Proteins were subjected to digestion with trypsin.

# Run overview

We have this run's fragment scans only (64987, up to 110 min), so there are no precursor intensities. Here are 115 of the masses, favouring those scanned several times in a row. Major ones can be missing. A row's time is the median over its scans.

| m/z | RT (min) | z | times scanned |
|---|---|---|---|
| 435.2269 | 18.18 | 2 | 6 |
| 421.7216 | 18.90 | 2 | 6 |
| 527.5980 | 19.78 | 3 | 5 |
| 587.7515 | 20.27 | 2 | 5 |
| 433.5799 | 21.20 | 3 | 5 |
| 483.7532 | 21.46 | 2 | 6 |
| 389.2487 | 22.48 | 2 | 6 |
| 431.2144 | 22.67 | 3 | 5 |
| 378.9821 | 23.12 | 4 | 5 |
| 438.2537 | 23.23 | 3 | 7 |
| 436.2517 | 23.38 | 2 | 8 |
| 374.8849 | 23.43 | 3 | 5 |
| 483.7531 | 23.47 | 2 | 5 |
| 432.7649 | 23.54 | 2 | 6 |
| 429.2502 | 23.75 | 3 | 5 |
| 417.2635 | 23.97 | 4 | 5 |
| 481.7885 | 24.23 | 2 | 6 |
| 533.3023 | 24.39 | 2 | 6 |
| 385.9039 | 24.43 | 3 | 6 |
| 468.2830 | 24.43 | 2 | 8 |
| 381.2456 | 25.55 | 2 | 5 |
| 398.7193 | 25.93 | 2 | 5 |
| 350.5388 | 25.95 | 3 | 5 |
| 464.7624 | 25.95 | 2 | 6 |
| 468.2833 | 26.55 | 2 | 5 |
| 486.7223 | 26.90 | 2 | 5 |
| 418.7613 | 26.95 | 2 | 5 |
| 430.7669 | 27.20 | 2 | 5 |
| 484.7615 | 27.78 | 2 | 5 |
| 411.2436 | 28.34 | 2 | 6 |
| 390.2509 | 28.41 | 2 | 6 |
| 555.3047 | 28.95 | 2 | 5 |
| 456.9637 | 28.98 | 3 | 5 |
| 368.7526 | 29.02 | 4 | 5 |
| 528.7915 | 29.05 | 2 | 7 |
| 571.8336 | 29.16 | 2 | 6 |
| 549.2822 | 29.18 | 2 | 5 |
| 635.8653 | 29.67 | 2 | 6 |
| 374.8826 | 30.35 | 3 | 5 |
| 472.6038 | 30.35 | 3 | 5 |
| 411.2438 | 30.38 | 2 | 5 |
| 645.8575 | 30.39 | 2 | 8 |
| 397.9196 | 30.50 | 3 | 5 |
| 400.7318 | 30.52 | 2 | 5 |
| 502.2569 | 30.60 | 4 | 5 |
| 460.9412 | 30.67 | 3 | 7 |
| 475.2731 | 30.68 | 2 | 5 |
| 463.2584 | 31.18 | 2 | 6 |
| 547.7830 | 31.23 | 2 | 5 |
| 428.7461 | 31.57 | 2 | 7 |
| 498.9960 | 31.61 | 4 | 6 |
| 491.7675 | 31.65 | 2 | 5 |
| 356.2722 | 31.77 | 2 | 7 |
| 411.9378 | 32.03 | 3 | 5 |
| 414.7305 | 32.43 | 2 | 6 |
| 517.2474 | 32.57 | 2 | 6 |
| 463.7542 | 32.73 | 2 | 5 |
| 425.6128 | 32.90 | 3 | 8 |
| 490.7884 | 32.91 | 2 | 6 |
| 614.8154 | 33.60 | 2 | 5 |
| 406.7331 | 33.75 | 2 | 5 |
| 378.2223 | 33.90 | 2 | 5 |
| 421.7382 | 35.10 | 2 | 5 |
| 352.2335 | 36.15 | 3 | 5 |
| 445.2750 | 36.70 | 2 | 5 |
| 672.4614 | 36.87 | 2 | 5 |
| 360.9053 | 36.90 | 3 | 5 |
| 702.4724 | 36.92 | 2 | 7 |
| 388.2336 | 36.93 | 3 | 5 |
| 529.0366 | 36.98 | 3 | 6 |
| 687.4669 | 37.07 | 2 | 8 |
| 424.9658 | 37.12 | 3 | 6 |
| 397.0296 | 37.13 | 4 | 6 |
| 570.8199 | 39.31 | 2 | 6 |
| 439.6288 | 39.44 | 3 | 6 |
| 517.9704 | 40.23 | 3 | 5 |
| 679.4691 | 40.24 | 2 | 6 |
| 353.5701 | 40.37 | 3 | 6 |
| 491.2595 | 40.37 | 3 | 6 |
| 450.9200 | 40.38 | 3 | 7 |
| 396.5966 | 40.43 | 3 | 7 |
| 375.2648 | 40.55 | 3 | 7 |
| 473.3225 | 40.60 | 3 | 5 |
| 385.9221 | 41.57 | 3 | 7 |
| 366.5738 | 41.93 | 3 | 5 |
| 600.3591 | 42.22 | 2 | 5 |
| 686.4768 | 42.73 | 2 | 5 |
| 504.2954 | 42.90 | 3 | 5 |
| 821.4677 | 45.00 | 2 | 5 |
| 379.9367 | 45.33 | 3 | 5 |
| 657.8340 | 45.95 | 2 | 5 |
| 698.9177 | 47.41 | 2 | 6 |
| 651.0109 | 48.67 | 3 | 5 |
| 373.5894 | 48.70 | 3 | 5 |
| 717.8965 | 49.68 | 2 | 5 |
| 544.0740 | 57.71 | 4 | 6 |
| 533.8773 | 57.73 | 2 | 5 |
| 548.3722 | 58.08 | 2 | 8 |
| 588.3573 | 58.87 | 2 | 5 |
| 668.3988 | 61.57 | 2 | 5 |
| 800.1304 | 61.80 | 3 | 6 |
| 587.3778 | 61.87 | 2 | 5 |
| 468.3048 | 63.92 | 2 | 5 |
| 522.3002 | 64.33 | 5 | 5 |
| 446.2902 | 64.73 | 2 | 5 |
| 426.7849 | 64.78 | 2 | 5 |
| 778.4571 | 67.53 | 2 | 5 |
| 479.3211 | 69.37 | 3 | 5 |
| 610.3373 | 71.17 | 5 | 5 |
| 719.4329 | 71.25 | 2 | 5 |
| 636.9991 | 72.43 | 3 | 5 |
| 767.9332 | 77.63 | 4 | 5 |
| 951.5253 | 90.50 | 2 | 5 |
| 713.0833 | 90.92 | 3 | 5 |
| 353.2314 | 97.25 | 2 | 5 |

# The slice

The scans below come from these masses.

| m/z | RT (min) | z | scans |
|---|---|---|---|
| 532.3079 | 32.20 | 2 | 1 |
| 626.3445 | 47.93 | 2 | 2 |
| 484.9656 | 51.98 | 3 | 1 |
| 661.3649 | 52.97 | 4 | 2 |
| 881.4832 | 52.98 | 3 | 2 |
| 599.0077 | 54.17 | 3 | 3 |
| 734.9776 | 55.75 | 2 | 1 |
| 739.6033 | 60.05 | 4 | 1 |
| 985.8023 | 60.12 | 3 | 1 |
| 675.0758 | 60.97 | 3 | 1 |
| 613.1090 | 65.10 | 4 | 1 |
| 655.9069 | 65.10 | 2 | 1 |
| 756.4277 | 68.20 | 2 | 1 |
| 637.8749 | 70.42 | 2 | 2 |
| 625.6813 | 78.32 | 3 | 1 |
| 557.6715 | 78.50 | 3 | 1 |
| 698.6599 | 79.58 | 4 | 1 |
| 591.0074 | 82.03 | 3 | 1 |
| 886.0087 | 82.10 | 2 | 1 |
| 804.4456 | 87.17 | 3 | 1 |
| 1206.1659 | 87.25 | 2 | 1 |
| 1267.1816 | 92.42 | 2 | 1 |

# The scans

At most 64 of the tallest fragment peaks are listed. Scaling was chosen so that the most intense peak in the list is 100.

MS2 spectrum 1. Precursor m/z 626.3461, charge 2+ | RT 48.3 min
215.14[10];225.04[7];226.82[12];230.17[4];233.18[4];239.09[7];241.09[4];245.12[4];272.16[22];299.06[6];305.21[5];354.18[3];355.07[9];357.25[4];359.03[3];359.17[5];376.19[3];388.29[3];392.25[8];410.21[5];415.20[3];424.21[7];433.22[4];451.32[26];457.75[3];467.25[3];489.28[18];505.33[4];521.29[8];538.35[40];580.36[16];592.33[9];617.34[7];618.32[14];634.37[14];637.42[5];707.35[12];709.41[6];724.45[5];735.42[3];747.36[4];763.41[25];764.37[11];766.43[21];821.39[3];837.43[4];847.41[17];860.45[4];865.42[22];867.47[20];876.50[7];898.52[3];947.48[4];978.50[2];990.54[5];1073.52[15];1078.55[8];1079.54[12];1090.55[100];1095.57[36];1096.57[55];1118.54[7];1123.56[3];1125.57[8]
Rank 1: [TMTpro]-SLEELNSR (very high)
Labelled peaks:
215.14[10] [?];225.04[7] [?];226.82[12] [?];230.17[4] [?];233.18[4] [?];239.09[7] [?];241.09[4] [?];245.12[4] [y2-NH3+];272.16[22] [?];299.06[6] [?];305.21[5] [cleaved tag];354.18[3] [?];355.07[9] [?];357.25[4] [?];359.03[3] [?];359.17[5] [y3-NH3+];376.19[3] [y3+];388.29[3] [?];392.25[8] [b1+];410.21[5] [?];415.20[3] [?];424.21[7] [?];433.22[4] [?];451.32[26] [?];457.75[3] [?];467.25[3] [?];489.28[18] [y4+];505.33[4] [b2+];521.29[8] [?];538.35[40] [?];580.36[16] [?];592.33[9] [?];617.34[7] [parent-H2O++];618.32[14] [y5+];634.37[14] [b3+];637.42[5] [?];707.35[12] [?];709.41[6] [?];724.45[5] [?];735.42[3] [a4+];747.36[4] [y6+];763.41[25] [b4+];764.37[11] [?];766.43[21] [?];821.39[3] [?];837.43[4] [?];847.41[17] [?];860.45[4] [y7+];865.42[22] [?];867.47[20] [?];876.50[7] [b5+];898.52[3] [?];947.48[4] [?];978.50[2] [?];990.54[5] [b6+];1073.52[15] [?];1078.55[8] [?];1079.54[12] [?];1090.55[100] [?];1095.57[36] [?];1096.57[55] [?];1118.54[7] [?];1123.56[3] [?];1125.57[8] [?]

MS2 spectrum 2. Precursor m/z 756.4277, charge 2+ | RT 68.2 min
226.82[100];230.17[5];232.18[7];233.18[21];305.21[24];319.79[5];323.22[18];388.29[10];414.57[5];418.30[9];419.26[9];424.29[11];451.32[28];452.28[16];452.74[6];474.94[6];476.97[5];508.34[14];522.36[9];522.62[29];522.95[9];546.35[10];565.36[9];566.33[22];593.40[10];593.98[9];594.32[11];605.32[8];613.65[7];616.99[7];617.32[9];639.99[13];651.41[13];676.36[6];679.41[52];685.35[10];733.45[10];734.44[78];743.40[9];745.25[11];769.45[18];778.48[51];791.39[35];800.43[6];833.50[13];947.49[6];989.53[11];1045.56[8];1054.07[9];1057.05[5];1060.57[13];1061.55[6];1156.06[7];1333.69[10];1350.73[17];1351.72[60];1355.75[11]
Rank 1: [TMTpro]-FAGYGFNK[TMTpro] (high)
Labelled peaks:
226.82[100] [?];230.17[5] [?];232.18[7] [?];233.18[21] [?];305.21[24] [cleaved tag];319.79[5] [?];323.22[18] [?];388.29[10] [?];414.57[5] [?];418.30[9] [?];419.26[9] [?];424.29[11] [a1+];451.32[28] [y1+];452.28[16] [b1+];452.74[6] [?];474.94[6] [?];476.97[5] [?];508.34[14] [?];522.36[9] [?];522.62[29] [?];522.95[9] [?];546.35[10] [?];565.36[9] [y2+];566.33[22] [?];593.40[10] [?];593.98[9] [?];594.32[11] [?];605.32[8] [?];613.65[7] [?];616.99[7] [?];617.32[9] [?];639.99[13] [?];651.41[13] [?];676.36[6] [?];679.41[52] [?];685.35[10] [?];733.45[10] [?];734.44[78] [?];743.40[9] [b4+];745.25[11] [?];769.45[18] [y4+];778.48[51] [?];791.39[35] [?];800.43[6] [b5+];833.50[13] [?];947.49[6] [b6+];989.53[11] [y6+];1045.56[8] [?];1054.07[9] [?];1057.05[5] [?];1060.57[13] [y7+];1061.55[6] [?];1156.06[7] [?];1333.69[10] [?];1350.73[17] [?];1351.72[60] [?];1355.75[11] [?]

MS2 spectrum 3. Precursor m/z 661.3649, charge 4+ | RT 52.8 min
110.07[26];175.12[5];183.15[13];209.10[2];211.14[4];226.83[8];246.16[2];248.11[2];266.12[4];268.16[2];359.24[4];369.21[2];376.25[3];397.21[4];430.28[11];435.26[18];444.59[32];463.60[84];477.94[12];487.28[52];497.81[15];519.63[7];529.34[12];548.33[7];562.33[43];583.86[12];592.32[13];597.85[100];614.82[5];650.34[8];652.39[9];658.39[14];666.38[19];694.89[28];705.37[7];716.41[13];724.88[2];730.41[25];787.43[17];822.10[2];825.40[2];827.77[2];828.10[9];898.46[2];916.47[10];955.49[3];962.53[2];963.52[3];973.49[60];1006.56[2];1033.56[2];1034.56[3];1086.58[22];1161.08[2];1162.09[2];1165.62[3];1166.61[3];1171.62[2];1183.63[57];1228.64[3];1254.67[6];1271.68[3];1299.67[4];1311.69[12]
Rank 1: [TMTpro]-AGK[TMTpro]EEAHGAPLGEEEVALAR (very high)
Labelled peaks:
110.07[26] [H immonium];175.12[5] [y1+];183.15[13] [int PL-CO];209.10[2] [int AH];211.14[4] [int PL];226.83[8] [?];246.16[2] [y2+];248.11[2] [?];266.12[4] [int AHG];268.16[2] [int PLG];359.24[4] [y3+];369.21[2] [?];376.25[3] [b1+];397.21[4] [int PLGE];430.28[11] [y4+];435.26[18] [?];444.59[32] [b7+++];463.60[84] [b8+++];477.94[12] [?];487.28[52] [b9+++];497.81[15] [b4++];519.63[7] [b10+++];529.34[12] [y5+];548.33[7] [?];562.33[43] [b5++];583.86[12] [?];592.32[13] [y11++];597.85[100] [b6++];614.82[5] [?];650.34[8] [?];652.39[9] [?];658.39[14] [y6+];666.38[19] [b7++];694.89[28] [b8++];705.37[7] [b15+++];716.41[13] [?];724.88[2] [y14++];730.41[25] [b9++];787.43[17] [y7+];822.10[2] [?];825.40[2] [?];827.77[2] [?];828.10[9] [?];898.46[2] [y8-H2O+];916.47[10] [y8+];955.49[3] [y9-H2O+];962.53[2] [?];963.52[3] [?];973.49[60] [y9+];1006.56[2] [?];1033.56[2] [?];1034.56[3] [?];1086.58[22] [y10+];1161.08[2] [?];1162.09[2] [?];1165.62[3] [y11-H2O+];1166.61[3] [y11-NH3+];1171.62[2] [?];1183.63[57] [y11+];1228.64[3] [?];1254.67[6] [y12+];1271.68[3] [?];1299.67[4] [?];1311.69[12] [y13+]

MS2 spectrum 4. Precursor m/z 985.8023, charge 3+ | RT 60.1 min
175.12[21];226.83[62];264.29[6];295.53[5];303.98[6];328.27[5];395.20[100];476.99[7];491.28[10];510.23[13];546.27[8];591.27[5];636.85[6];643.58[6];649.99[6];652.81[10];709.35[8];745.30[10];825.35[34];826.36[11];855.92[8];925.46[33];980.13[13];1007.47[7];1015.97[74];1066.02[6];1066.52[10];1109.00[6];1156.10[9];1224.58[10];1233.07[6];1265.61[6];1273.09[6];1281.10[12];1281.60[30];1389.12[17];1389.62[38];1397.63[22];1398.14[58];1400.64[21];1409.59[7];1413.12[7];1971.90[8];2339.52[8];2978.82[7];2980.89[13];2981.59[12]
Rank 1: [TMTpro]-GETFADGHGQLLNTNRDWEDGYR (high)
Labelled peaks:
175.12[21] [y1+];226.83[62] [?];264.29[6] [?];295.53[5] [?];303.98[6] [?];328.27[5] [?];395.20[100] [y3+];476.99[7] [?];491.28[10] [b2+];510.23[13] [y4+];546.27[8] [?];591.27[5] [?];636.85[6] [?];643.58[6] [?];649.99[6] [?];652.81[10] [b10++];709.35[8] [b11++];745.30[10] [?];825.35[34] [y6+];826.36[11] [?];855.92[8] [?];925.46[33] [b6+];980.13[13] [parent-NH3+++];1007.47[7] [y17-NH3++];1015.97[74] [y17++];1066.02[6] [b17++];1066.52[10] [b17++ isotope];1109.00[6] [y19++];1156.10[9] [?];1224.58[10] [?];1233.07[6] [y21++];1265.61[6] [?];1273.09[6] [?];1281.10[12] [b20++];1281.60[30] [b20++ isotope];1389.12[17] [?];1389.62[38] [?];1397.63[22] [?];1398.14[58] [?];1400.64[21] [?];1409.59[7] [?];1413.12[7] [?];1971.90[8] [?];2339.52[8] [?];2978.82[7] [?];2980.89[13] [?];2981.59[12] [?]

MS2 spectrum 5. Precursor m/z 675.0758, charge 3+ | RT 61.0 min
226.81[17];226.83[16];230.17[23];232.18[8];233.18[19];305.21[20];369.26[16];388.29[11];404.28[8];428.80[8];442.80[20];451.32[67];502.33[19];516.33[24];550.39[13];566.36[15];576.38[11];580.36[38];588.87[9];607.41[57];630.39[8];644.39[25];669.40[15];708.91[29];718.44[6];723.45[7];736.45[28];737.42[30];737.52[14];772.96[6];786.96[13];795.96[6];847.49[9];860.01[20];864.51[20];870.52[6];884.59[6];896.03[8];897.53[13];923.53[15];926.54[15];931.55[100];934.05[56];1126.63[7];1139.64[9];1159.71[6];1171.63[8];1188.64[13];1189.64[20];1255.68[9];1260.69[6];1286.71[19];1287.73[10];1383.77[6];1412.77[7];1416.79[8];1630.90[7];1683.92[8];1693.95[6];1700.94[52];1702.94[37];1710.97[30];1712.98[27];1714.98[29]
Rank 1: [TMTpro]-K[TMTpro]FFQQEGVK[TMTpro] (very high)
Labelled peaks:
226.81[17] [?];226.83[16] [?];230.17[23] [?];232.18[8] [?];233.18[19] [?];305.21[20] [cleaved tag];369.26[16] [b1++];388.29[11] [?];404.28[8] [?];428.80[8] [?];442.80[20] [b2++];451.32[67] [y1+];502.33[19] [?];516.33[24] [b3++];550.39[13] [y2+];566.36[15] [?];576.38[11] [?];580.36[38] [b4++];588.87[9] [?];607.41[57] [y3+];630.39[8] [?];644.39[25] [b5++];669.40[15] [parent-NH3+++];708.91[29] [b6++];718.44[6] [y4-H2O+];723.45[7] [?];736.45[28] [y4+];737.42[30] [b7++];737.52[14] [b1+];772.96[6] [?];786.96[13] [b8++];795.96[6] [?];847.49[9] [y5-NH3+];860.01[20] [?];864.51[20] [y5+];870.52[6] [?];884.59[6] [b2+];896.03[8] [?];897.53[13] [?];923.53[15] [?];926.54[15] [?];931.55[100] [?];934.05[56] [?];1126.63[7] [?];1139.64[9] [y7+];1159.71[6] [b4+];1171.63[8] [?];1188.64[13] [?];1189.64[20] [?];1255.68[9] [?];1260.69[6] [?];1286.71[19] [y8+];1287.73[10] [?];1383.77[6] [?];1412.77[7] [?];1416.79[8] [?];1630.90[7] [?];1683.92[8] [?];1693.95[6] [?];1700.94[52] [?];1702.94[37] [?];1710.97[30] [?];1712.98[27] [?];1714.98[29] [?]

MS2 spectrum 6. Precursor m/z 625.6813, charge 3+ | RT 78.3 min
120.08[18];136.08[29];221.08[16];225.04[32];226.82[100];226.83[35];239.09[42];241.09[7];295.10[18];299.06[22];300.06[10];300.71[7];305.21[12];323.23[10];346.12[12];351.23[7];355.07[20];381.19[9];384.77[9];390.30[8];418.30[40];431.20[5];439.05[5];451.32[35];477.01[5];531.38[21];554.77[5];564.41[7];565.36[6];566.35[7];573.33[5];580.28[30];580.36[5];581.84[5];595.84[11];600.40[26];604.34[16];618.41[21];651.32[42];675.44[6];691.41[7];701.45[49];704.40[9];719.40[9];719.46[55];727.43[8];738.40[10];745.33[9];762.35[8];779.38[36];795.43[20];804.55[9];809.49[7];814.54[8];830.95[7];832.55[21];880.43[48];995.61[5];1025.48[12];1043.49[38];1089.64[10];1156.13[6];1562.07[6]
Rank 1: [TMTpro]-LISTIYTQANQYR (very high)
Labelled peaks:
120.08[18] [?];136.08[29] [Y immonium];221.08[16] [?];225.04[32] [?];226.82[100] [?];226.83[35] [?];239.09[42] [?];241.09[7] [?];295.10[18] [?];299.06[22] [?];300.06[10] [?];300.71[7] [?];305.21[12] [cleaved tag];323.23[10] [?];346.12[12] [?];351.23[7] [?];355.07[20] [?];381.19[9] [?];384.77[9] [?];390.30[8] [a1+];418.30[40] [b1+];431.20[5] [?];439.05[5] [?];451.32[35] [?];477.01[5] [?];531.38[21] [b2+];554.77[5] [?];564.41[7] [?];565.36[6] [?];566.35[7] [?];573.33[5] [?];580.28[30] [y4+];580.36[5] [?];581.84[5] [?];595.84[11] [?];600.40[26] [b3-H2O+];604.34[16] [?];618.41[21] [b3+];651.32[42] [y5+];675.44[6] [?];691.41[7] [?];701.45[49] [b4-H2O+];704.40[9] [?];719.40[9] [?];719.46[55] [b4+];727.43[8] [?];738.40[10] [?];745.33[9] [?];762.35[8] [y6-NH3+];779.38[36] [y6+];795.43[20] [?];804.55[9] [a5+];809.49[7] [?];814.54[8] [b5-H2O+];830.95[7] [?];832.55[21] [b5+];880.43[48] [y7+];995.61[5] [b6+];1025.48[12] [y8-H2O+];1043.49[38] [y8+];1089.64[10] [?];1156.13[6] [?];1562.07[6] [?]

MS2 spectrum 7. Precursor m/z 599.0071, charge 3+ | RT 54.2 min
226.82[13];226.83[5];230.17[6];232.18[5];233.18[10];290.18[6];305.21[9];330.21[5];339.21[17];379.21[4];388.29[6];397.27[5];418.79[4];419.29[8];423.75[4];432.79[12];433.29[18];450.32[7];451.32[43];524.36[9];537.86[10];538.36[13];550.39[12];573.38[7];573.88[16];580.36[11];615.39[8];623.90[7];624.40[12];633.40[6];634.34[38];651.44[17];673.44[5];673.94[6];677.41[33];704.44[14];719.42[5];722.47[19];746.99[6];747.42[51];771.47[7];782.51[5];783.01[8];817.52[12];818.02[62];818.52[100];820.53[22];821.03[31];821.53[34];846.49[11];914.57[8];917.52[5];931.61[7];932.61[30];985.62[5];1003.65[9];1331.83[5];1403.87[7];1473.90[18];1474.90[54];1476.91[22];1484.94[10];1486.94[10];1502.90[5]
Rank 1: [TMTpro]-AEEIVASNPEK[TMTpro] (very high)
Labelled peaks:
226.82[13] [?];226.83[5] [?];230.17[6] [?];232.18[5] [?];233.18[10] [?];290.18[6] [?];305.21[9] [cleaved tag];330.21[5] [y3-H2O++];339.21[17] [y3++];379.21[4] [?];388.29[6] [?];397.27[5] [?];418.79[4] [?];419.29[8] [?];423.75[4] [?];432.79[12] [?];433.29[18] [?];450.32[7] [?];451.32[43] [y1+];524.36[9] [?];537.86[10] [?];538.36[13] [?];550.39[12] [?];573.38[7] [?];573.88[16] [?];580.36[11] [y2+];615.39[8] [?];623.90[7] [?];624.40[12] [?];633.40[6] [?];634.34[38] [b3+];651.44[17] [?];673.44[5] [?];673.94[6] [?];677.41[33] [y3+];704.44[14] [?];719.42[5] [a4+];722.47[19] [?];746.99[6] [?];747.42[51] [b4+];771.47[7] [?];782.51[5] [?];783.01[8] [?];817.52[12] [?];818.02[62] [?];818.52[100] [?];820.53[22] [?];821.03[31] [?];821.53[34] [?];846.49[11] [b5+];914.57[8] [?];917.52[5] [b6+];931.61[7] [?];932.61[30] [?];985.62[5] [?];1003.65[9] [?];1331.83[5] [?];1403.87[7] [?];1473.90[18] [?];1474.90[54] [?];1476.91[22] [?];1484.94[10] [?];1486.94[10] [?];1502.90[5] [?]

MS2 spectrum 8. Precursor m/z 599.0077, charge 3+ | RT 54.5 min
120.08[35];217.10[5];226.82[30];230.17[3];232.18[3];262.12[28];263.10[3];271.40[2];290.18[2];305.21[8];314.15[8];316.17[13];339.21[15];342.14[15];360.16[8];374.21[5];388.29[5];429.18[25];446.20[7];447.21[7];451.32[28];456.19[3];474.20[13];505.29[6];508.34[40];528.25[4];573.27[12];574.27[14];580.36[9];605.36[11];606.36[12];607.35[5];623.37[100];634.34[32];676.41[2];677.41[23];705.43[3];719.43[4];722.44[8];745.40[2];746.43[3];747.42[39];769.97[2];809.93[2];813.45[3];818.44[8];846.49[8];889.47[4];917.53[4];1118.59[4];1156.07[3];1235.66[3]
The same precursor as scan 7 and at about the same time. Shared peaks include that scan's b3+, b4+, b5+, b6+, y1+, y2+, y3+ and y3++.
Rank 1: [TMTpro]-AEEIVASNPEK[TMTpro] (very high)
Labelled peaks:
120.08[35] [?];217.10[5] [?];226.82[30] [?];230.17[3] [?];232.18[3] [?];262.12[28] [?];263.10[3] [?];271.40[2] [?];290.18[2] [?];305.21[8] [cleaved tag];314.15[8] [?];316.17[13] [?];339.21[15] [y3++];342.14[15] [?];360.16[8] [?];374.21[5] [?];388.29[5] [?];429.18[25] [?];446.20[7] [?];447.21[7] [?];451.32[28] [y1+];456.19[3] [?];474.20[13] [?];505.29[6] [b2+];508.34[40] [?];528.25[4] [?];573.27[12] [?];574.27[14] [?];580.36[9] [y2+];605.36[11] [?];606.36[12] [?];607.35[5] [?];623.37[100] [?];634.34[32] [b3+];676.41[2] [?];677.41[23] [y3+];705.43[3] [?];719.43[4] [a4+];722.44[8] [?];745.40[2] [?];746.43[3] [?];747.42[39] [b4+];769.97[2] [?];809.93[2] [?];813.45[3] [?];818.44[8] [?];846.49[8] [b5+];889.47[4] [?];917.53[4] [b6+];1118.59[4] [b8+];1156.07[3] [?];1235.66[3] [?]

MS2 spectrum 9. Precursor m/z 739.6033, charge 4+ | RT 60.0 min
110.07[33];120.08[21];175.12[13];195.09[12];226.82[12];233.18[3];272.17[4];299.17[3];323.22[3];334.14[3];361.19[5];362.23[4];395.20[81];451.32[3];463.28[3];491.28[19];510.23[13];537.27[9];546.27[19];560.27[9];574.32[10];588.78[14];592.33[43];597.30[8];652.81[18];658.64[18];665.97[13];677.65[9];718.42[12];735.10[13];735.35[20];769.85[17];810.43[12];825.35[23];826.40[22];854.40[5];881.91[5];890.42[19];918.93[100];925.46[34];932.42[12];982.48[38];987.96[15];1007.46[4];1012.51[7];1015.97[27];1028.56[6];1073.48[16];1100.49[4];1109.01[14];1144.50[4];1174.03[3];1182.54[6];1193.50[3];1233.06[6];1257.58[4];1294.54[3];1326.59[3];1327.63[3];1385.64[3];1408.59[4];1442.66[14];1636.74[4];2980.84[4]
The same neutral mass as scan 4, at another charge and at about the same time. Shared peaks include that scan's b10++, y1+, y3+, y4+, y6+, y17++, y19++ and y21++.
Rank 1: [TMTpro]-GETFADGHGQLLNTNRDWEDGYR (very high)
Labelled peaks:
110.07[33] [H immonium];120.08[21] [F immonium];175.12[13] [y1+];195.09[12] [int GH];226.82[12] [?];233.18[3] [?];272.17[4] [?];299.17[3] [int GQL];323.22[3] [?];334.14[3] [int FAD];361.19[5] [?];362.23[4] [b1+];395.20[81] [y3+];451.32[3] [?];463.28[3] [a2+];491.28[19] [b2+];510.23[13] [y4+];537.27[9] [?];546.27[19] [?];560.27[9] [b8++];574.32[10] [b3-H2O+];588.78[14] [b9++];592.33[43] [b3+];597.30[8] [?];652.81[18] [b10++];658.64[18] [y16+++];665.97[13] [?];677.65[9] [y17+++];718.42[12] [?];735.10[13] [parent-H2O++++];735.35[20] [parent-NH3++++];769.85[17] [y12++];810.43[12] [b5+];825.35[23] [y6+];826.40[22] [y13++];854.40[5] [b20+++];881.91[5] [y14-NH3++];890.42[19] [y14++];918.93[100] [y15++];925.46[34] [b6+];932.42[12] [?];982.48[38] [b7+];987.96[15] [?];1007.46[4] [y17-NH3++];1012.51[7] [?];1015.97[27] [y17++];1028.56[6] [?];1073.48[16] [y18++];1100.49[4] [y19-NH3++];1109.01[14] [y19++];1144.50[4] [?];1174.03[3] [y20-NH3++];1182.54[6] [y20++];1193.50[3] [y9-NH3+];1233.06[6] [y21++];1257.58[4] [?];1294.54[3] [y10-NH3+];1326.59[3] [?];1327.63[3] [?];1385.64[3] [?];1408.59[4] [y11-NH3+];1442.66[14] [?];1636.74[4] [?];2980.84[4] [?]

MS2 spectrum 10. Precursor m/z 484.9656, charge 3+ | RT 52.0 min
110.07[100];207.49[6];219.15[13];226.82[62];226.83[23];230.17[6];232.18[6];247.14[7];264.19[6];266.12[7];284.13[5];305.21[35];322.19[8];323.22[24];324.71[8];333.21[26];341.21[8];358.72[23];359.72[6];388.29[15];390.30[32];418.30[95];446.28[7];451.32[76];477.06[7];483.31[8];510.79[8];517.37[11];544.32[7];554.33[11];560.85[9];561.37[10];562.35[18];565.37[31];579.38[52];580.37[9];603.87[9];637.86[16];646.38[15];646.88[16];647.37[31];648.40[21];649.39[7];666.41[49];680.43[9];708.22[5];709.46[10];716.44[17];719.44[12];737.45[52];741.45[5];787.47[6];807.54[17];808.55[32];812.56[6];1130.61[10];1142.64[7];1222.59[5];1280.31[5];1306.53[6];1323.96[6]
Rank 1: [TMTpro]-IFTAHQK[TMTpro] (very high)
Labelled peaks:
110.07[100] [H immonium];207.49[6] [?];219.15[13] [?];226.82[62] [?];226.83[23] [?];230.17[6] [?];232.18[6] [?];247.14[7] [?];264.19[6] [?];266.12[7] [int HQ];284.13[5] [?];305.21[35] [cleaved tag];322.19[8] [?];323.22[24] [?];324.71[8] [?];333.21[26] [?];341.21[8] [?];358.72[23] [y3++];359.72[6] [?];388.29[15] [?];390.30[32] [a1+];418.30[95] [b1+];446.28[7] [?];451.32[76] [y1+];477.06[7] [?];483.31[8] [?];510.79[8] [?];517.37[11] [?];544.32[7] [?];554.33[11] [?];560.85[9] [?];561.37[10] [y2-H2O+];562.35[18] [y2-NH3+];565.37[31] [b2+];579.38[52] [y2+];580.37[9] [?];603.87[9] [?];637.86[16] [?];646.38[15] [?];646.88[16] [?];647.37[31] [?];648.40[21] [b3-H2O+];649.39[7] [?];666.41[49] [b3+];680.43[9] [?];708.22[5] [?];709.46[10] [a4+];716.44[17] [y3+];719.44[12] [b4-H2O+];737.45[52] [b4+];741.45[5] [?];787.47[6] [y4+];807.54[17] [?];808.55[32] [?];812.56[6] [?];1130.61[10] [?];1142.64[7] [?];1222.59[5] [?];1280.31[5] [?];1306.53[6] [?];1323.96[6] [?]

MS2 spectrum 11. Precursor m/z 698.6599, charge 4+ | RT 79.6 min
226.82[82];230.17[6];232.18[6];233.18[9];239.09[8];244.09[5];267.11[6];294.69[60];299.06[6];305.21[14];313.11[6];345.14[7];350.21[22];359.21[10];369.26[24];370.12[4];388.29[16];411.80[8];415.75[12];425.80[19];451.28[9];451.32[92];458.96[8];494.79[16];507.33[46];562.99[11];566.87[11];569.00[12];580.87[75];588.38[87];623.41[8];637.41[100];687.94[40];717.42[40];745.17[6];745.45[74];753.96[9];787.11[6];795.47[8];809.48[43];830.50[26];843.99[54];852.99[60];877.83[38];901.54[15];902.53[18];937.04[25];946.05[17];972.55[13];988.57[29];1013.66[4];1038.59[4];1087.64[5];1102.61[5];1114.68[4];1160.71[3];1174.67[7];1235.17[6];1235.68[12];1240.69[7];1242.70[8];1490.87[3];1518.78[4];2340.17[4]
Rank 1: [TMTpro]-K[TMTpro]IYFITDQSVSALEHK[TMTpro] (very high)
Labelled peaks:
226.82[82] [?];230.17[6] [?];232.18[6] [?];233.18[9] [?];239.09[8] [?];244.09[5] [int DQ];267.11[6] [int EH];294.69[60] [y2++];299.06[6] [?];305.21[14] [cleaved tag];313.11[6] [?];345.14[7] [int TDQ];350.21[22] [y3-H2O++];359.21[10] [y3++];369.26[24] [b1++];370.12[4] [?];388.29[16] [?];411.80[8] [?];415.75[12] [y4++];425.80[19] [b2++];451.28[9] [y5++];451.32[92] [y1+];458.96[8] [?];494.79[16] [y6++];507.33[46] [b3++];562.99[11] [?];566.87[11] [?];569.00[12] [?];580.87[75] [b4++];588.38[87] [y2+];623.41[8] [?];637.41[100] [b5++];687.94[40] [b6++];717.42[40] [y3+];745.17[6] [?];745.45[74] [b7++];753.96[9] [?];787.11[6] [?];795.47[8] [?];809.48[43] [b8++];830.50[26] [y4+];843.99[54] [b9-H2O++];852.99[60] [b9++];877.83[38] [?];901.54[15] [y5+];902.53[18] [b10++];937.04[25] [b11-H2O++];946.05[17] [b11++];972.55[13] [b12-H2O++];988.57[29] [y6+];1013.66[4] [b3+];1038.59[4] [?];1087.64[5] [y7+];1102.61[5] [?];1114.68[4] [?];1160.71[3] [?];1174.67[7] [y8+];1235.17[6] [?];1235.68[12] [?];1240.69[7] [?];1242.70[8] [?];1490.87[3] [?];1518.78[4] [?];2340.17[4] [?]

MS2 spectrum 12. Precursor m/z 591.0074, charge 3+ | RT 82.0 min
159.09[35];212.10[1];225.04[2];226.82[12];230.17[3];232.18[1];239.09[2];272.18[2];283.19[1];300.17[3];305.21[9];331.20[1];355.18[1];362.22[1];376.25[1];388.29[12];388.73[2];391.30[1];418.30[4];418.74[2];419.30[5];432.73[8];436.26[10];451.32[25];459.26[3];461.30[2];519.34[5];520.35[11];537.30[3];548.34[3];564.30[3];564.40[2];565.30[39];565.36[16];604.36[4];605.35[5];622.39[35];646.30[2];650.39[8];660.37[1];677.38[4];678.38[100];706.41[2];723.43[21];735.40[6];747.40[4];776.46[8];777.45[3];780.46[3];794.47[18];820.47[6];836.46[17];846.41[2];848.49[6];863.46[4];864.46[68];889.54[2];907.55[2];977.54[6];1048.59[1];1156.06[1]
Rank 1: [TMTpro]-MELWIATGNK[TMTpro] (very high)
Labelled peaks:
159.09[35] [W immonium];212.10[1] [?];225.04[2] [?];226.82[12] [?];230.17[3] [?];232.18[1] [?];239.09[2] [?];272.18[2] [int LW-CO];283.19[1] [y2++];300.17[3] [int LW];305.21[9] [cleaved tag];331.20[1] [?];355.18[1] [?];362.22[1] [y4++];376.25[1] [?];388.29[12] [?];388.73[2] [y5-H2O++];391.30[1] [?];418.30[4] [?];418.74[2] [?];419.30[5] [?];432.73[8] [?];436.26[10] [b1+];451.32[25] [y1+];459.26[3] [?];461.30[2] [?];519.34[5] [?];520.35[11] [?];537.30[3] [a2+];548.34[3] [y2-NH3+];564.30[3] [?];564.40[2] [?];565.30[39] [b2+];565.36[16] [y2+];604.36[4] [?];605.35[5] [y3-NH3+];622.39[35] [y3+];646.30[2] [?];650.39[8] [a3+];660.37[1] [b3-H2O+];677.38[4] [?];678.38[100] [b3+];706.41[2] [y4-NH3+];723.43[21] [y4+];735.40[6] [?];747.40[4] [?];776.46[8] [y5-H2O+];777.45[3] [?];780.46[3] [?];794.47[18] [y5+];820.47[6] [?];836.46[17] [a4+];846.41[2] [?];848.49[6] [?];863.46[4] [?];864.46[68] [b4+];889.54[2] [y6-H2O+];907.55[2] [y6+];977.54[6] [b5+];1048.59[1] [b6+];1156.06[1] [?]

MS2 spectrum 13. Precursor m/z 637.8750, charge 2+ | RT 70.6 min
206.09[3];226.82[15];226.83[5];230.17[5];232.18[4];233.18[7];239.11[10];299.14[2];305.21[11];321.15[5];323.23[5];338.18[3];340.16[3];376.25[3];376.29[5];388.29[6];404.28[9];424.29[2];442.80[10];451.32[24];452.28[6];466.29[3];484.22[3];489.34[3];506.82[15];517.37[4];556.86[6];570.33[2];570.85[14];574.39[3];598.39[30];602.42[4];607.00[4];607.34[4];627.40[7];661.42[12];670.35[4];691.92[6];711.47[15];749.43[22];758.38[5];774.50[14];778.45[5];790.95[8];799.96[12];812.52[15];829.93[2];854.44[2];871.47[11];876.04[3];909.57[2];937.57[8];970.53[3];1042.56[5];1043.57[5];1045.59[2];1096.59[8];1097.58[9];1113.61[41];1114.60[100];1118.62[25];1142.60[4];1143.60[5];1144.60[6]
Rank 1: [TMTpro]-VLGSLYYR (high)
Labelled peaks:
206.09[3] [?];226.82[15] [?];226.83[5] [?];230.17[5] [?];232.18[4] [?];233.18[7] [?];239.11[10] [?];299.14[2] [?];305.21[11] [cleaved tag];321.15[5] [y2-NH3+];323.23[5] [?];338.18[3] [y2+];340.16[3] [?];376.25[3] [?];376.29[5] [a1+];388.29[6] [?];404.28[9] [b1+];424.29[2] [?];442.80[10] [?];451.32[24] [?];452.28[6] [?];466.29[3] [?];484.22[3] [y3-NH3+];489.34[3] [?];506.82[15] [?];517.37[4] [b2+];556.86[6] [?];570.33[2] [?];570.85[14] [?];574.39[3] [b3+];598.39[30] [?];602.42[4] [?];607.00[4] [?];607.34[4] [?];627.40[7] [?];661.42[12] [b4+];670.35[4] [?];691.92[6] [?];711.47[15] [?];749.43[22] [?];758.38[5] [y6+];774.50[14] [b5+];778.45[5] [?];790.95[8] [?];799.96[12] [?];812.52[15] [?];829.93[2] [?];854.44[2] [y7-NH3+];871.47[11] [y7+];876.04[3] [?];909.57[2] [a6+];937.57[8] [b6+];970.53[3] [?];1042.56[5] [?];1043.57[5] [?];1045.59[2] [?];1096.59[8] [?];1097.58[9] [?];1113.61[41] [?];1114.60[100] [?];1118.62[25] [?];1142.60[4] [?];1143.60[5] [?];1144.60[6] [?]

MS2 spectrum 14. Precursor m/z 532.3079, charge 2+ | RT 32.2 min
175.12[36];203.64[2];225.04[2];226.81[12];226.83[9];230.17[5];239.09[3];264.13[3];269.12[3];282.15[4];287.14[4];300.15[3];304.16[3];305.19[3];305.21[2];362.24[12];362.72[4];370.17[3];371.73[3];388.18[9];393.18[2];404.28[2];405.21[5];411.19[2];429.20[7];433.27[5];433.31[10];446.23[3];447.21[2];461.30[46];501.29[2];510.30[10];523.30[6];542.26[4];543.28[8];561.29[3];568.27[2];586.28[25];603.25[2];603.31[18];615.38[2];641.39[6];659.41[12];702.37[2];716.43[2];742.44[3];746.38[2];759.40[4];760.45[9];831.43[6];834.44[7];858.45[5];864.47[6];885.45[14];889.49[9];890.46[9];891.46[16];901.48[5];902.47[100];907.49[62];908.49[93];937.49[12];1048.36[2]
Rank 1: [TMTpro]-GVPTTER (very high)
Labelled peaks:
175.12[36] [y1+];203.64[2] [?];225.04[2] [?];226.81[12] [?];226.83[9] [?];230.17[5] [?];239.09[3] [?];264.13[3] [?];269.12[3] [?];282.15[4] [int PTT-H2O];287.14[4] [y2-NH3+];300.15[3] [int PTT];304.16[3] [y2+];305.19[3] [?];305.21[2] [cleaved tag];362.24[12] [b1+];362.72[4] [?];370.17[3] [?];371.73[3] [?];388.18[9] [y3-NH3+];393.18[2] [?];404.28[2] [?];405.21[5] [y3+];411.19[2] [?];429.20[7] [int PTTE];433.27[5] [?];433.31[10] [a2+];446.23[3] [?];447.21[2] [?];461.30[46] [b2+];501.29[2] [?];510.30[10] [?];523.30[6] [parent-H2O++];542.26[4] [?];543.28[8] [?];561.29[3] [?];568.27[2] [?];586.28[25] [y5-NH3+];603.25[2] [?];603.31[18] [y5+];615.38[2] [?];641.39[6] [b4-H2O+];659.41[12] [b4+];702.37[2] [y6+];716.43[2] [?];742.44[3] [b5-H2O+];746.38[2] [?];759.40[4] [?];760.45[9] [b5+];831.43[6] [?];834.44[7] [?];858.45[5] [?];864.47[6] [?];885.45[14] [?];889.49[9] [b6+];890.46[9] [?];891.46[16] [?];901.48[5] [?];902.47[100] [?];907.49[62] [?];908.49[93] [?];937.49[12] [?];1048.36[2] [?]

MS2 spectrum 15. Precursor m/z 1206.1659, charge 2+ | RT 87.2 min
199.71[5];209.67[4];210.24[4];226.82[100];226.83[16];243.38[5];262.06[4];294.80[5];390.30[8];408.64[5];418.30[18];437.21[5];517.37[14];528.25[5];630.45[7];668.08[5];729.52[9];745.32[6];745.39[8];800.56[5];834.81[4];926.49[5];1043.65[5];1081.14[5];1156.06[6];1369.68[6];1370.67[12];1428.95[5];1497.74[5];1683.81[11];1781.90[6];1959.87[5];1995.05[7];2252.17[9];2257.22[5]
Rank 1: [TMTpro]-IVIVANGAPYGSESLFNSLR (high)
Labelled peaks:
199.71[5] [?];209.67[4] [?];210.24[4] [?];226.82[100] [?];226.83[16] [?];243.38[5] [?];262.06[4] [?];294.80[5] [?];390.30[8] [a1+];408.64[5] [?];418.30[18] [b1+];437.21[5] [?];517.37[14] [b2+];528.25[5] [?];630.45[7] [b3+];668.08[5] [?];729.52[9] [b4+];745.32[6] [?];745.39[8] [?];800.56[5] [b5+];834.81[4] [?];926.49[5] [?];1043.65[5] [?];1081.14[5] [?];1156.06[6] [?];1369.68[6] [y12+];1370.67[12] [?];1428.95[5] [?];1497.74[5] [y14+];1683.81[11] [?];1781.90[6] [y17+];1959.87[5] [?];1995.05[7] [?];2252.17[9] [?];2257.22[5] [?]

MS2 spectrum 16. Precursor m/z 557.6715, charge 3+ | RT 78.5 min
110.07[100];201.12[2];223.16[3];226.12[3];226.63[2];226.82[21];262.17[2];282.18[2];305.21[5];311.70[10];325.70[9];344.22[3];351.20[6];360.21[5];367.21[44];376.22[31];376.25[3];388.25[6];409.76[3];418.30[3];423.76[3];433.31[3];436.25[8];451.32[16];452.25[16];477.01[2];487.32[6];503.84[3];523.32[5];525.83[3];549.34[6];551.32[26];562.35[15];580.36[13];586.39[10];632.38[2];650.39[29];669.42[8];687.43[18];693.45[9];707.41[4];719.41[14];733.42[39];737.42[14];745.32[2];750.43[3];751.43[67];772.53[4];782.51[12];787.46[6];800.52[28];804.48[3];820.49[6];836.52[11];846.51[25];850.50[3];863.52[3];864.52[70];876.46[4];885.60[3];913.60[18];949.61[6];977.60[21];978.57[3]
Rank 1: [TMTpro]-MLTSLQLEK[TMTpro] (very high)
Labelled peaks:
110.07[100] [?];201.12[2] [?];223.16[3] [?];226.12[3] [?];226.63[2] [?];226.82[21] [?];262.17[2] [?];282.18[2] [?];305.21[5] [cleaved tag];311.70[10] [?];325.70[9] [?];344.22[3] [?];351.20[6] [?];360.21[5] [?];367.21[44] [?];376.22[31] [?];376.25[3] [?];388.25[6] [?];409.76[3] [?];418.30[3] [?];423.76[3] [?];433.31[3] [y1-H2O+];436.25[8] [b1+];451.32[16] [y1+];452.25[16] [?];477.01[2] [?];487.32[6] [?];503.84[3] [?];523.32[5] [?];525.83[3] [?];549.34[6] [b2+];551.32[26] [?];562.35[15] [y2-H2O+];580.36[13] [y2+];586.39[10] [?];632.38[2] [b3-H2O+];650.39[29] [b3+];669.42[8] [?];687.43[18] [?];693.45[9] [y3+];707.41[4] [?];719.41[14] [b4-H2O+];733.42[39] [?];737.42[14] [b4+];745.32[2] [?];750.43[3] [?];751.43[67] [?];772.53[4] [?];782.51[12] [?];787.46[6] [?];800.52[28] [?];804.48[3] [y4-NH3+];820.49[6] [?];836.52[11] [?];846.51[25] [?];850.50[3] [b5+];863.52[3] [?];864.52[70] [?];876.46[4] [?];885.60[3] [?];913.60[18] [?];949.61[6] [?];977.60[21] [?];978.57[3] [b6+]

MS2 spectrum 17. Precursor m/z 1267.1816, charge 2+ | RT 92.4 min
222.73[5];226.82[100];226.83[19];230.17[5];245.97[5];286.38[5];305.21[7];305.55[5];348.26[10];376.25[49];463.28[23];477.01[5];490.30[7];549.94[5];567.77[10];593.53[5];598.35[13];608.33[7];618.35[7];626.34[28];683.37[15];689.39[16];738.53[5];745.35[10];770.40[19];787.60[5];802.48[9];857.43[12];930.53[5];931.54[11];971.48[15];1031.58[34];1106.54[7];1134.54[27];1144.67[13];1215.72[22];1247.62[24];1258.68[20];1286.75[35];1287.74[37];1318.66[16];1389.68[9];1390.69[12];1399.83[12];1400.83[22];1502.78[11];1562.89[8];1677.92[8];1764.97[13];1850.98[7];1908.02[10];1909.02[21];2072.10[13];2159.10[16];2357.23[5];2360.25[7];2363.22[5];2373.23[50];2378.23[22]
Rank 1: [TMTpro]-ASYGSSNYIAAITQLAQTTLR (very high)
Labelled peaks:
222.73[5] [?];226.82[100] [?];226.83[19] [?];230.17[5] [?];245.97[5] [?];286.38[5] [?];305.21[7] [cleaved tag];305.55[5] [?];348.26[10] [a1+];376.25[49] [b1+];463.28[23] [b2+];477.01[5] [?];490.30[7] [y4+];549.94[5] [?];567.77[10] [?];593.53[5] [?];598.35[13] [a3+];608.33[7] [b3-H2O+];618.35[7] [y5+];626.34[28] [b3+];683.37[15] [b4+];689.39[16] [y6+];738.53[5] [?];745.35[10] [?];770.40[19] [b5+];787.60[5] [?];802.48[9] [y7+];857.43[12] [b6+];930.53[5] [y8+];931.54[11] [?];971.48[15] [b7+];1031.58[34] [y9+];1106.54[7] [a8+];1134.54[27] [b8+];1144.67[13] [y10+];1215.72[22] [y11+];1247.62[24] [b9+];1258.68[20] [parent-NH3++];1286.75[35] [y12+];1287.74[37] [y12+ isotope];1318.66[16] [b10+];1389.68[9] [b11+];1390.69[12] [b11+ isotope];1399.83[12] [y13+];1400.83[22] [?];1502.78[11] [b12+];1562.89[8] [y14+];1677.92[8] [?];1764.97[13] [?];1850.98[7] [y17+];1908.02[10] [y18+];1909.02[21] [y18+ isotope];2072.10[13] [?];2159.10[16] [?];2357.23[5] [?];2360.25[7] [?];2363.22[5] [?];2373.23[50] [?];2378.23[22] [?]

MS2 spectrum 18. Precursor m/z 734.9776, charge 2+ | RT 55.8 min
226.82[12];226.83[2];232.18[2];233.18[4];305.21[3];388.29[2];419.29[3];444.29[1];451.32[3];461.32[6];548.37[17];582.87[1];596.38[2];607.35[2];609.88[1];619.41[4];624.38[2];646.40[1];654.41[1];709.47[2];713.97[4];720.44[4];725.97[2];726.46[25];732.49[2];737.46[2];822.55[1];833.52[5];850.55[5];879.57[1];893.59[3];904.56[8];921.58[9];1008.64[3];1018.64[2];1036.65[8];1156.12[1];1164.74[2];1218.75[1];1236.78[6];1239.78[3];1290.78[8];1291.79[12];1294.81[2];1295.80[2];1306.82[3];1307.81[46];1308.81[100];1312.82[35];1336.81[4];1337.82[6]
Rank 1: [TMTpro]-RYILAPK[TMTpro] (very high)
Labelled peaks:
226.82[12] [?];226.83[2] [?];232.18[2] [?];233.18[4] [?];305.21[3] [cleaved tag];388.29[2] [?];419.29[3] [?];444.29[1] [?];451.32[3] [y1+];461.32[6] [b1+];548.37[17] [y2+];582.87[1] [?];596.38[2] [a2+];607.35[2] [b2-NH3+];609.88[1] [?];619.41[4] [y3+];624.38[2] [b2+];646.40[1] [?];654.41[1] [?];709.47[2] [a3+];713.97[4] [?];720.44[4] [b3-NH3+];725.97[2] [parent-H2O++];726.46[25] [parent-NH3++];732.49[2] [y4+];737.46[2] [b3+];822.55[1] [a4+];833.52[5] [b4-NH3+];850.55[5] [b4+];879.57[1] [?];893.59[3] [a5+];904.56[8] [b5-NH3+];921.58[9] [b5+];1008.64[3] [y6+];1018.64[2] [b6+];1036.65[8] [?];1156.12[1] [?];1164.74[2] [?];1218.75[1] [?];1236.78[6] [?];1239.78[3] [?];1290.78[8] [?];1291.79[12] [?];1294.81[2] [?];1295.80[2] [?];1306.82[3] [?];1307.81[46] [?];1308.81[100] [?];1312.82[35] [?];1336.81[4] [?];1337.82[6] [?]

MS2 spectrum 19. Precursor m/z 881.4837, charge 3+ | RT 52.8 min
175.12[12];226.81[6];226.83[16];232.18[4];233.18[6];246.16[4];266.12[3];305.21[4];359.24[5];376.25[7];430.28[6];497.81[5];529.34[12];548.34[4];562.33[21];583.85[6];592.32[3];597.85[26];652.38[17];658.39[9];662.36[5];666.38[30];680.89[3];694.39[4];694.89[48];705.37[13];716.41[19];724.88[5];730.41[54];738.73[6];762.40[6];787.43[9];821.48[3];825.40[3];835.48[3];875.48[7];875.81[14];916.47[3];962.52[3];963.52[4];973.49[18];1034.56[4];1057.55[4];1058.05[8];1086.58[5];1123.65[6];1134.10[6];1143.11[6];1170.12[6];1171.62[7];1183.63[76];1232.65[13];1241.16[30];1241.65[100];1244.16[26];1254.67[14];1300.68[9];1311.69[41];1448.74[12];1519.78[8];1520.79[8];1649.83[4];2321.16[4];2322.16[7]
Same neutral mass as scan 3, at another charge and at about the same time. Recurring here: that scan's y8+, y9+, y10+, y11+, y11++, y12+, y13+ and y14++.
Rank 1: [TMTpro]-AGK[TMTpro]EEAHGAPLGEEEVALAR (very high)
Labelled peaks:
175.12[12] [y1+];226.81[6] [?];226.83[16] [?];232.18[4] [?];233.18[6] [?];246.16[4] [y2+];266.12[3] [int AHG];305.21[4] [cleaved tag];359.24[5] [y3+];376.25[7] [b1+];430.28[6] [y4+];497.81[5] [b4++];529.34[12] [y5+];548.34[4] [?];562.33[21] [b5++];583.85[6] [?];592.32[3] [y11++];597.85[26] [b6++];652.38[17] [?];658.39[9] [y6+];662.36[5] [?];666.38[30] [b7++];680.89[3] [?];694.39[4] [?];694.89[48] [b8++];705.37[13] [?];716.41[19] [?];724.88[5] [y14++];730.41[54] [b9++];738.73[6] [?];762.40[6] [?];787.43[9] [y7+];821.48[3] [?];825.40[3] [?];835.48[3] [b11++];875.48[7] [parent-H2O+++];875.81[14] [parent-NH3+++];916.47[3] [y8+];962.52[3] [?];963.52[4] [?];973.49[18] [y9+];1034.56[4] [?];1057.55[4] [b15++];1058.05[8] [b15++ isotope];1086.58[5] [y10+];1123.65[6] [b5+];1134.10[6] [y19++];1143.11[6] [?];1170.12[6] [?];1171.62[7] [?];1183.63[76] [y11+];1232.65[13] [?];1241.16[30] [?];1241.65[100] [?];1244.16[26] [?];1254.67[14] [y12+];1300.68[9] [?];1311.69[41] [y13+];1448.74[12] [y14+];1519.78[8] [y15+];1520.79[8] [y15+ isotope];1649.83[4] [?];2321.16[4] [?];2322.16[7] [?]

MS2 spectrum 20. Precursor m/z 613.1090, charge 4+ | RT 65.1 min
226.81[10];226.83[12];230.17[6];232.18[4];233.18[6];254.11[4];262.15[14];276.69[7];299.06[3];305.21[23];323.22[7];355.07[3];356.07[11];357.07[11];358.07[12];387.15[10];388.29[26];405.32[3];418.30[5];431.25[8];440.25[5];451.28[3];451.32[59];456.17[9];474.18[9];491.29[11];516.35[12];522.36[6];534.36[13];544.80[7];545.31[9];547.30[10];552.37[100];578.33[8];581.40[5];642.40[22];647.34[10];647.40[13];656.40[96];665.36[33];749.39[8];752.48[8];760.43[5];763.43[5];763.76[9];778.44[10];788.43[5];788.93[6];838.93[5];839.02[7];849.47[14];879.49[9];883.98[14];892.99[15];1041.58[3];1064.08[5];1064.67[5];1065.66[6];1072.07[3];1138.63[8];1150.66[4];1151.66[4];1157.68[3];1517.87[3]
Rank 1: [TMTpro]-WSSITK[TMTpro]PSSDSITK[TMTpro] (very high)
Labelled peaks:
226.81[10] [?];226.83[12] [?];230.17[6] [?];232.18[4] [?];233.18[6] [?];254.11[4] [?];262.15[14] [?];276.69[7] [y2++];299.06[3] [?];305.21[23] [cleaved tag];323.22[7] [?];355.07[3] [?];356.07[11] [?];357.07[11] [?];358.07[12] [?];387.15[10] [int PSSD];388.29[26] [?];405.32[3] [?];418.30[5] [?];431.25[8] [?];440.25[5] [?];451.28[3] [?];451.32[59] [y1+];456.17[9] [?];474.18[9] [int PSSDS];491.29[11] [b1+];516.35[12] [?];522.36[6] [?];534.36[13] [y2-H2O+];544.80[7] [?];545.31[9] [?];547.30[10] [?];552.37[100] [y2+];578.33[8] [b2+];581.40[5] [?];642.40[22] [?];647.34[10] [b3-H2O+];647.40[13] [?];656.40[96] [b6++];665.36[33] [b3+];749.39[8] [?];752.48[8] [y4+];760.43[5] [b4-H2O+];763.43[5] [?];763.76[9] [?];778.44[10] [b4+];788.43[5] [?];788.93[6] [?];838.93[5] [?];839.02[7] [?];849.47[14] [b10++];879.49[9] [b5+];883.98[14] [b11-H2O++];892.99[15] [b11++];1041.58[3] [y7+];1064.08[5] [?];1064.67[5] [?];1065.66[6] [?];1072.07[3] [?];1138.63[8] [y8+];1150.66[4] [?];1151.66[4] [?];1157.68[3] [?];1517.87[3] [?]

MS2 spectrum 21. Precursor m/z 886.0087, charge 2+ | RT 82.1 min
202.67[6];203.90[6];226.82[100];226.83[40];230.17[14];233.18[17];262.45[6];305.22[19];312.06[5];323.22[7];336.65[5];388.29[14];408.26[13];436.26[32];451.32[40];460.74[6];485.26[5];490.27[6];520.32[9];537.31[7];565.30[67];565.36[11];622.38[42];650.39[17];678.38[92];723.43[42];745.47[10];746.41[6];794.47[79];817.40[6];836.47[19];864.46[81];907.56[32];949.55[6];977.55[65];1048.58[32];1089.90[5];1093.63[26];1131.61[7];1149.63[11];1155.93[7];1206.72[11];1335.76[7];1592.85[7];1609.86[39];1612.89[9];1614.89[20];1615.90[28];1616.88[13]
The same neutral mass as scan 12, at another charge and at about the same time. The peaks in common include that scan's b5+, b6+, y1+, y2+, y3+, y4+, y5+ and y6+.
Rank 1: [TMTpro]-MELWIATGNK[TMTpro] (very high)
Labelled peaks:
202.67[6] [?];203.90[6] [?];226.82[100] [?];226.83[40] [?];230.17[14] [?];233.18[17] [?];262.45[6] [?];305.22[19] [cleaved tag];312.06[5] [?];323.22[7] [?];336.65[5] [?];388.29[14] [?];408.26[13] [a1+];436.26[32] [b1+];451.32[40] [y1+];460.74[6] [?];485.26[5] [?];490.27[6] [?];520.32[9] [?];537.31[7] [a2+];565.30[67] [b2+];565.36[11] [y2+];622.38[42] [y3+];650.39[17] [a3+];678.38[92] [b3+];723.43[42] [y4+];745.47[10] [?];746.41[6] [?];794.47[79] [y5+];817.40[6] [?];836.47[19] [a4+];864.46[81] [b4+];907.56[32] [y6+];949.55[6] [a5+];977.55[65] [b5+];1048.58[32] [b6+];1089.90[5] [?];1093.63[26] [y7+];1131.61[7] [b7-H2O+];1149.63[11] [b7+];1155.93[7] [?];1206.72[11] [y8+];1335.76[7] [y9+];1592.85[7] [?];1609.86[39] [?];1612.89[9] [?];1614.89[20] [?];1615.90[28] [?];1616.88[13] [?]

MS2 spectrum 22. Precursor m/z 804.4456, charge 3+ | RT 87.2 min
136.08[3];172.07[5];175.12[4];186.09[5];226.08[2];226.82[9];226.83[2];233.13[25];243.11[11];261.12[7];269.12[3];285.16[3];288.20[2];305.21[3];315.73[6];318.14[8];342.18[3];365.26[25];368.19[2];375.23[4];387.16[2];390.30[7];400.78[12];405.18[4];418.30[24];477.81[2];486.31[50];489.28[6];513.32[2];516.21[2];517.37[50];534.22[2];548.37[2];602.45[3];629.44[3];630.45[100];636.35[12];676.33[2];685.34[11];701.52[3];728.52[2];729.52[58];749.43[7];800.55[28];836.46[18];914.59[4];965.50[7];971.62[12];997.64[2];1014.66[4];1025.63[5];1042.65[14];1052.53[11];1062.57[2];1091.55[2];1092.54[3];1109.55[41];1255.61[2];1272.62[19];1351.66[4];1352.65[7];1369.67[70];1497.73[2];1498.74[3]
Same neutral mass as scan 15, at another charge and at about the same time. Shared peaks include that scan's b1+, b2+, b3+, b4+, b5+, y12+ and y14+.
Rank 1: [TMTpro]-IVIVANGAPYGSESLFNSLR (very high)
Labelled peaks:
136.08[3] [Y immonium];172.07[5] [int NG];175.12[4] [y1+];186.09[5] [int AN];226.08[2] [?];226.82[9] [?];226.83[2] [?];233.13[25] [int PY-CO];243.11[11] [int ANG];261.12[7] [int PY];269.12[3] [?];285.16[3] [int VAN];288.20[2] [y2+];305.21[3] [cleaved tag];315.73[6] [?];318.14[8] [int PYG];342.18[3] [int VANG];365.26[25] [?];368.19[2] [?];375.23[4] [y3+];387.16[2] [?];390.30[7] [a1+];400.78[12] [?];405.18[4] [int PYGS];418.30[24] [b1+];477.81[2] [?];486.31[50] [?];489.28[6] [y4+];513.32[2] [?];516.21[2] [?];517.37[50] [b2+];534.22[2] [int PYGSE];548.37[2] [?];602.45[3] [a3+];629.44[3] [?];630.45[100] [b3+];636.35[12] [y5+];676.33[2] [y12-H2O++];685.34[11] [y12++];701.52[3] [a4+];728.52[2] [?];729.52[58] [b4+];749.43[7] [y6+];800.55[28] [b5+];836.46[18] [y7+];914.59[4] [b6+];965.50[7] [y8+];971.62[12] [b7+];997.64[2] [?];1014.66[4] [a8+];1025.63[5] [b8-NH3+];1042.65[14] [b8+];1052.53[11] [y9+];1062.57[2] [?];1091.55[2] [y10-H2O+];1092.54[3] [?];1109.55[41] [y10+];1255.61[2] [?];1272.62[19] [y11+];1351.66[4] [y12-H2O+];1352.65[7] [y12-NH3+];1369.67[70] [y12+];1497.73[2] [y14+];1498.74[3] [y14+ isotope]

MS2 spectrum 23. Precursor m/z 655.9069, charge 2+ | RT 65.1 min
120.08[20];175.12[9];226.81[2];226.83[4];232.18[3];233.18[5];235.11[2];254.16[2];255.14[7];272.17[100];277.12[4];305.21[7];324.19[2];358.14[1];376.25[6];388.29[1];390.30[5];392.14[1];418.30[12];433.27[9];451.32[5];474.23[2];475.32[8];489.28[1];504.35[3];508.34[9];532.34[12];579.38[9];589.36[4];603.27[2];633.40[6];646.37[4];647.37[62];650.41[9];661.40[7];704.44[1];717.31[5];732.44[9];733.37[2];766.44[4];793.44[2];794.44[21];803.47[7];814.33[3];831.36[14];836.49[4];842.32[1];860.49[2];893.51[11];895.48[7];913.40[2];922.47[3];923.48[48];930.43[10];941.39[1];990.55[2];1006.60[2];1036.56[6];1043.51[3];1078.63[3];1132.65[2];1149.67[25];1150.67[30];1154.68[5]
Rank 1: [TMTpro]-LGWAAGK[TMTpro] (very high)
Labelled peaks:
120.08[20] [?];175.12[9] [?];226.81[2] [?];226.83[4] [?];232.18[3] [?];233.18[5] [?];235.11[2] [?];254.16[2] [?];255.14[7] [?];272.17[100] [?];277.12[4] [?];305.21[7] [cleaved tag];324.19[2] [?];358.14[1] [?];376.25[6] [?];388.29[1] [?];390.30[5] [a1+];392.14[1] [?];418.30[12] [b1+];433.27[9] [?];451.32[5] [y1+];474.23[2] [?];475.32[8] [b2+];489.28[1] [?];504.35[3] [?];508.34[9] [y2+];532.34[12] [?];579.38[9] [y3+];589.36[4] [?];603.27[2] [?];633.40[6] [a3+];646.37[4] [?];647.37[62] [?];650.41[9] [y4+];661.40[7] [b3+];704.44[1] [a4+];717.31[5] [?];732.44[9] [b4+];733.37[2] [?];766.44[4] [?];793.44[2] [?];794.44[21] [?];803.47[7] [b5+];814.33[3] [?];831.36[14] [?];836.49[4] [y5+];842.32[1] [?];860.49[2] [b6+];893.51[11] [y6+];895.48[7] [?];913.40[2] [?];922.47[3] [?];923.48[48] [?];930.43[10] [?];941.39[1] [?];990.55[2] [?];1006.60[2] [?];1036.56[6] [?];1043.51[3] [?];1078.63[3] [?];1132.65[2] [?];1149.67[25] [?];1150.67[30] [?];1154.68[5] [?]
Probably mixed in: [TMTpro]-AGVDFEIVNNESDPR (3+, m/z 656.00): 175.12 y1+; 272.17 y2+; 433.27 b2+; 474.23 y4+; 532.34 b3+; 603.27 y5+; 647.37 b4+; 717.31 y6+; 794.44 b5+; 831.36 y7+; 923.48 b6+; 930.43 y8+; 1036.56 b7+; 1043.51 y9+

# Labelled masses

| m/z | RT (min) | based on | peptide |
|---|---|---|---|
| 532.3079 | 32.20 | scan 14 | [TMTpro]-GVPTTER |
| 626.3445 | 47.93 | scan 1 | [TMTpro]-SLEELNSR |
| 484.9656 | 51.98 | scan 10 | [TMTpro]-IFTAHQK[TMTpro] |
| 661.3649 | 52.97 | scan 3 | [TMTpro]-AGK[TMTpro]EEAHGAPLGEEEVALAR |
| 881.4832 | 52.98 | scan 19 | [TMTpro]-AGK[TMTpro]EEAHGAPLGEEEVALAR |
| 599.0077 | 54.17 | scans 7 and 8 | [TMTpro]-AEEIVASNPEK[TMTpro] |
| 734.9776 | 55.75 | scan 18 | [TMTpro]-RYILAPK[TMTpro] |
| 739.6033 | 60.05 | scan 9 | [TMTpro]-GETFADGHGQLLNTNRDWEDGYR |
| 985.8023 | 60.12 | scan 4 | [TMTpro]-GETFADGHGQLLNTNRDWEDGYR |
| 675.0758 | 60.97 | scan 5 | [TMTpro]-K[TMTpro]FFQQEGVK[TMTpro] |
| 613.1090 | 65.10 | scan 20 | [TMTpro]-WSSITK[TMTpro]PSSDSITK[TMTpro] |
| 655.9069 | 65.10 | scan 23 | [TMTpro]-LGWAAGK[TMTpro] |
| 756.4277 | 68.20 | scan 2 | [TMTpro]-FAGYGFNK[TMTpro] |
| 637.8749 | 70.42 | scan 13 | [TMTpro]-VLGSLYYR |
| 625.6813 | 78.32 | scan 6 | [TMTpro]-LISTIYTQANQYR |
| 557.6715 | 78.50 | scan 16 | [TMTpro]-MLTSLQLEK[TMTpro] |
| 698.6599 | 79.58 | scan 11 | [TMTpro]-K[TMTpro]IYFITDQSVSALEHK[TMTpro] |
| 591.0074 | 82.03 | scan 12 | [TMTpro]-MELWIATGNK[TMTpro] |
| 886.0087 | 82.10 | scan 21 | [TMTpro]-MELWIATGNK[TMTpro] |
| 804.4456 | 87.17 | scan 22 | [TMTpro]-IVIVANGAPYGSESLFNSLR |
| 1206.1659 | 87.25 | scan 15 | [TMTpro]-IVIVANGAPYGSESLFNSLR |
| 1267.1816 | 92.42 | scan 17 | [TMTpro]-ASYGSSNYIAAITQLAQTTLR |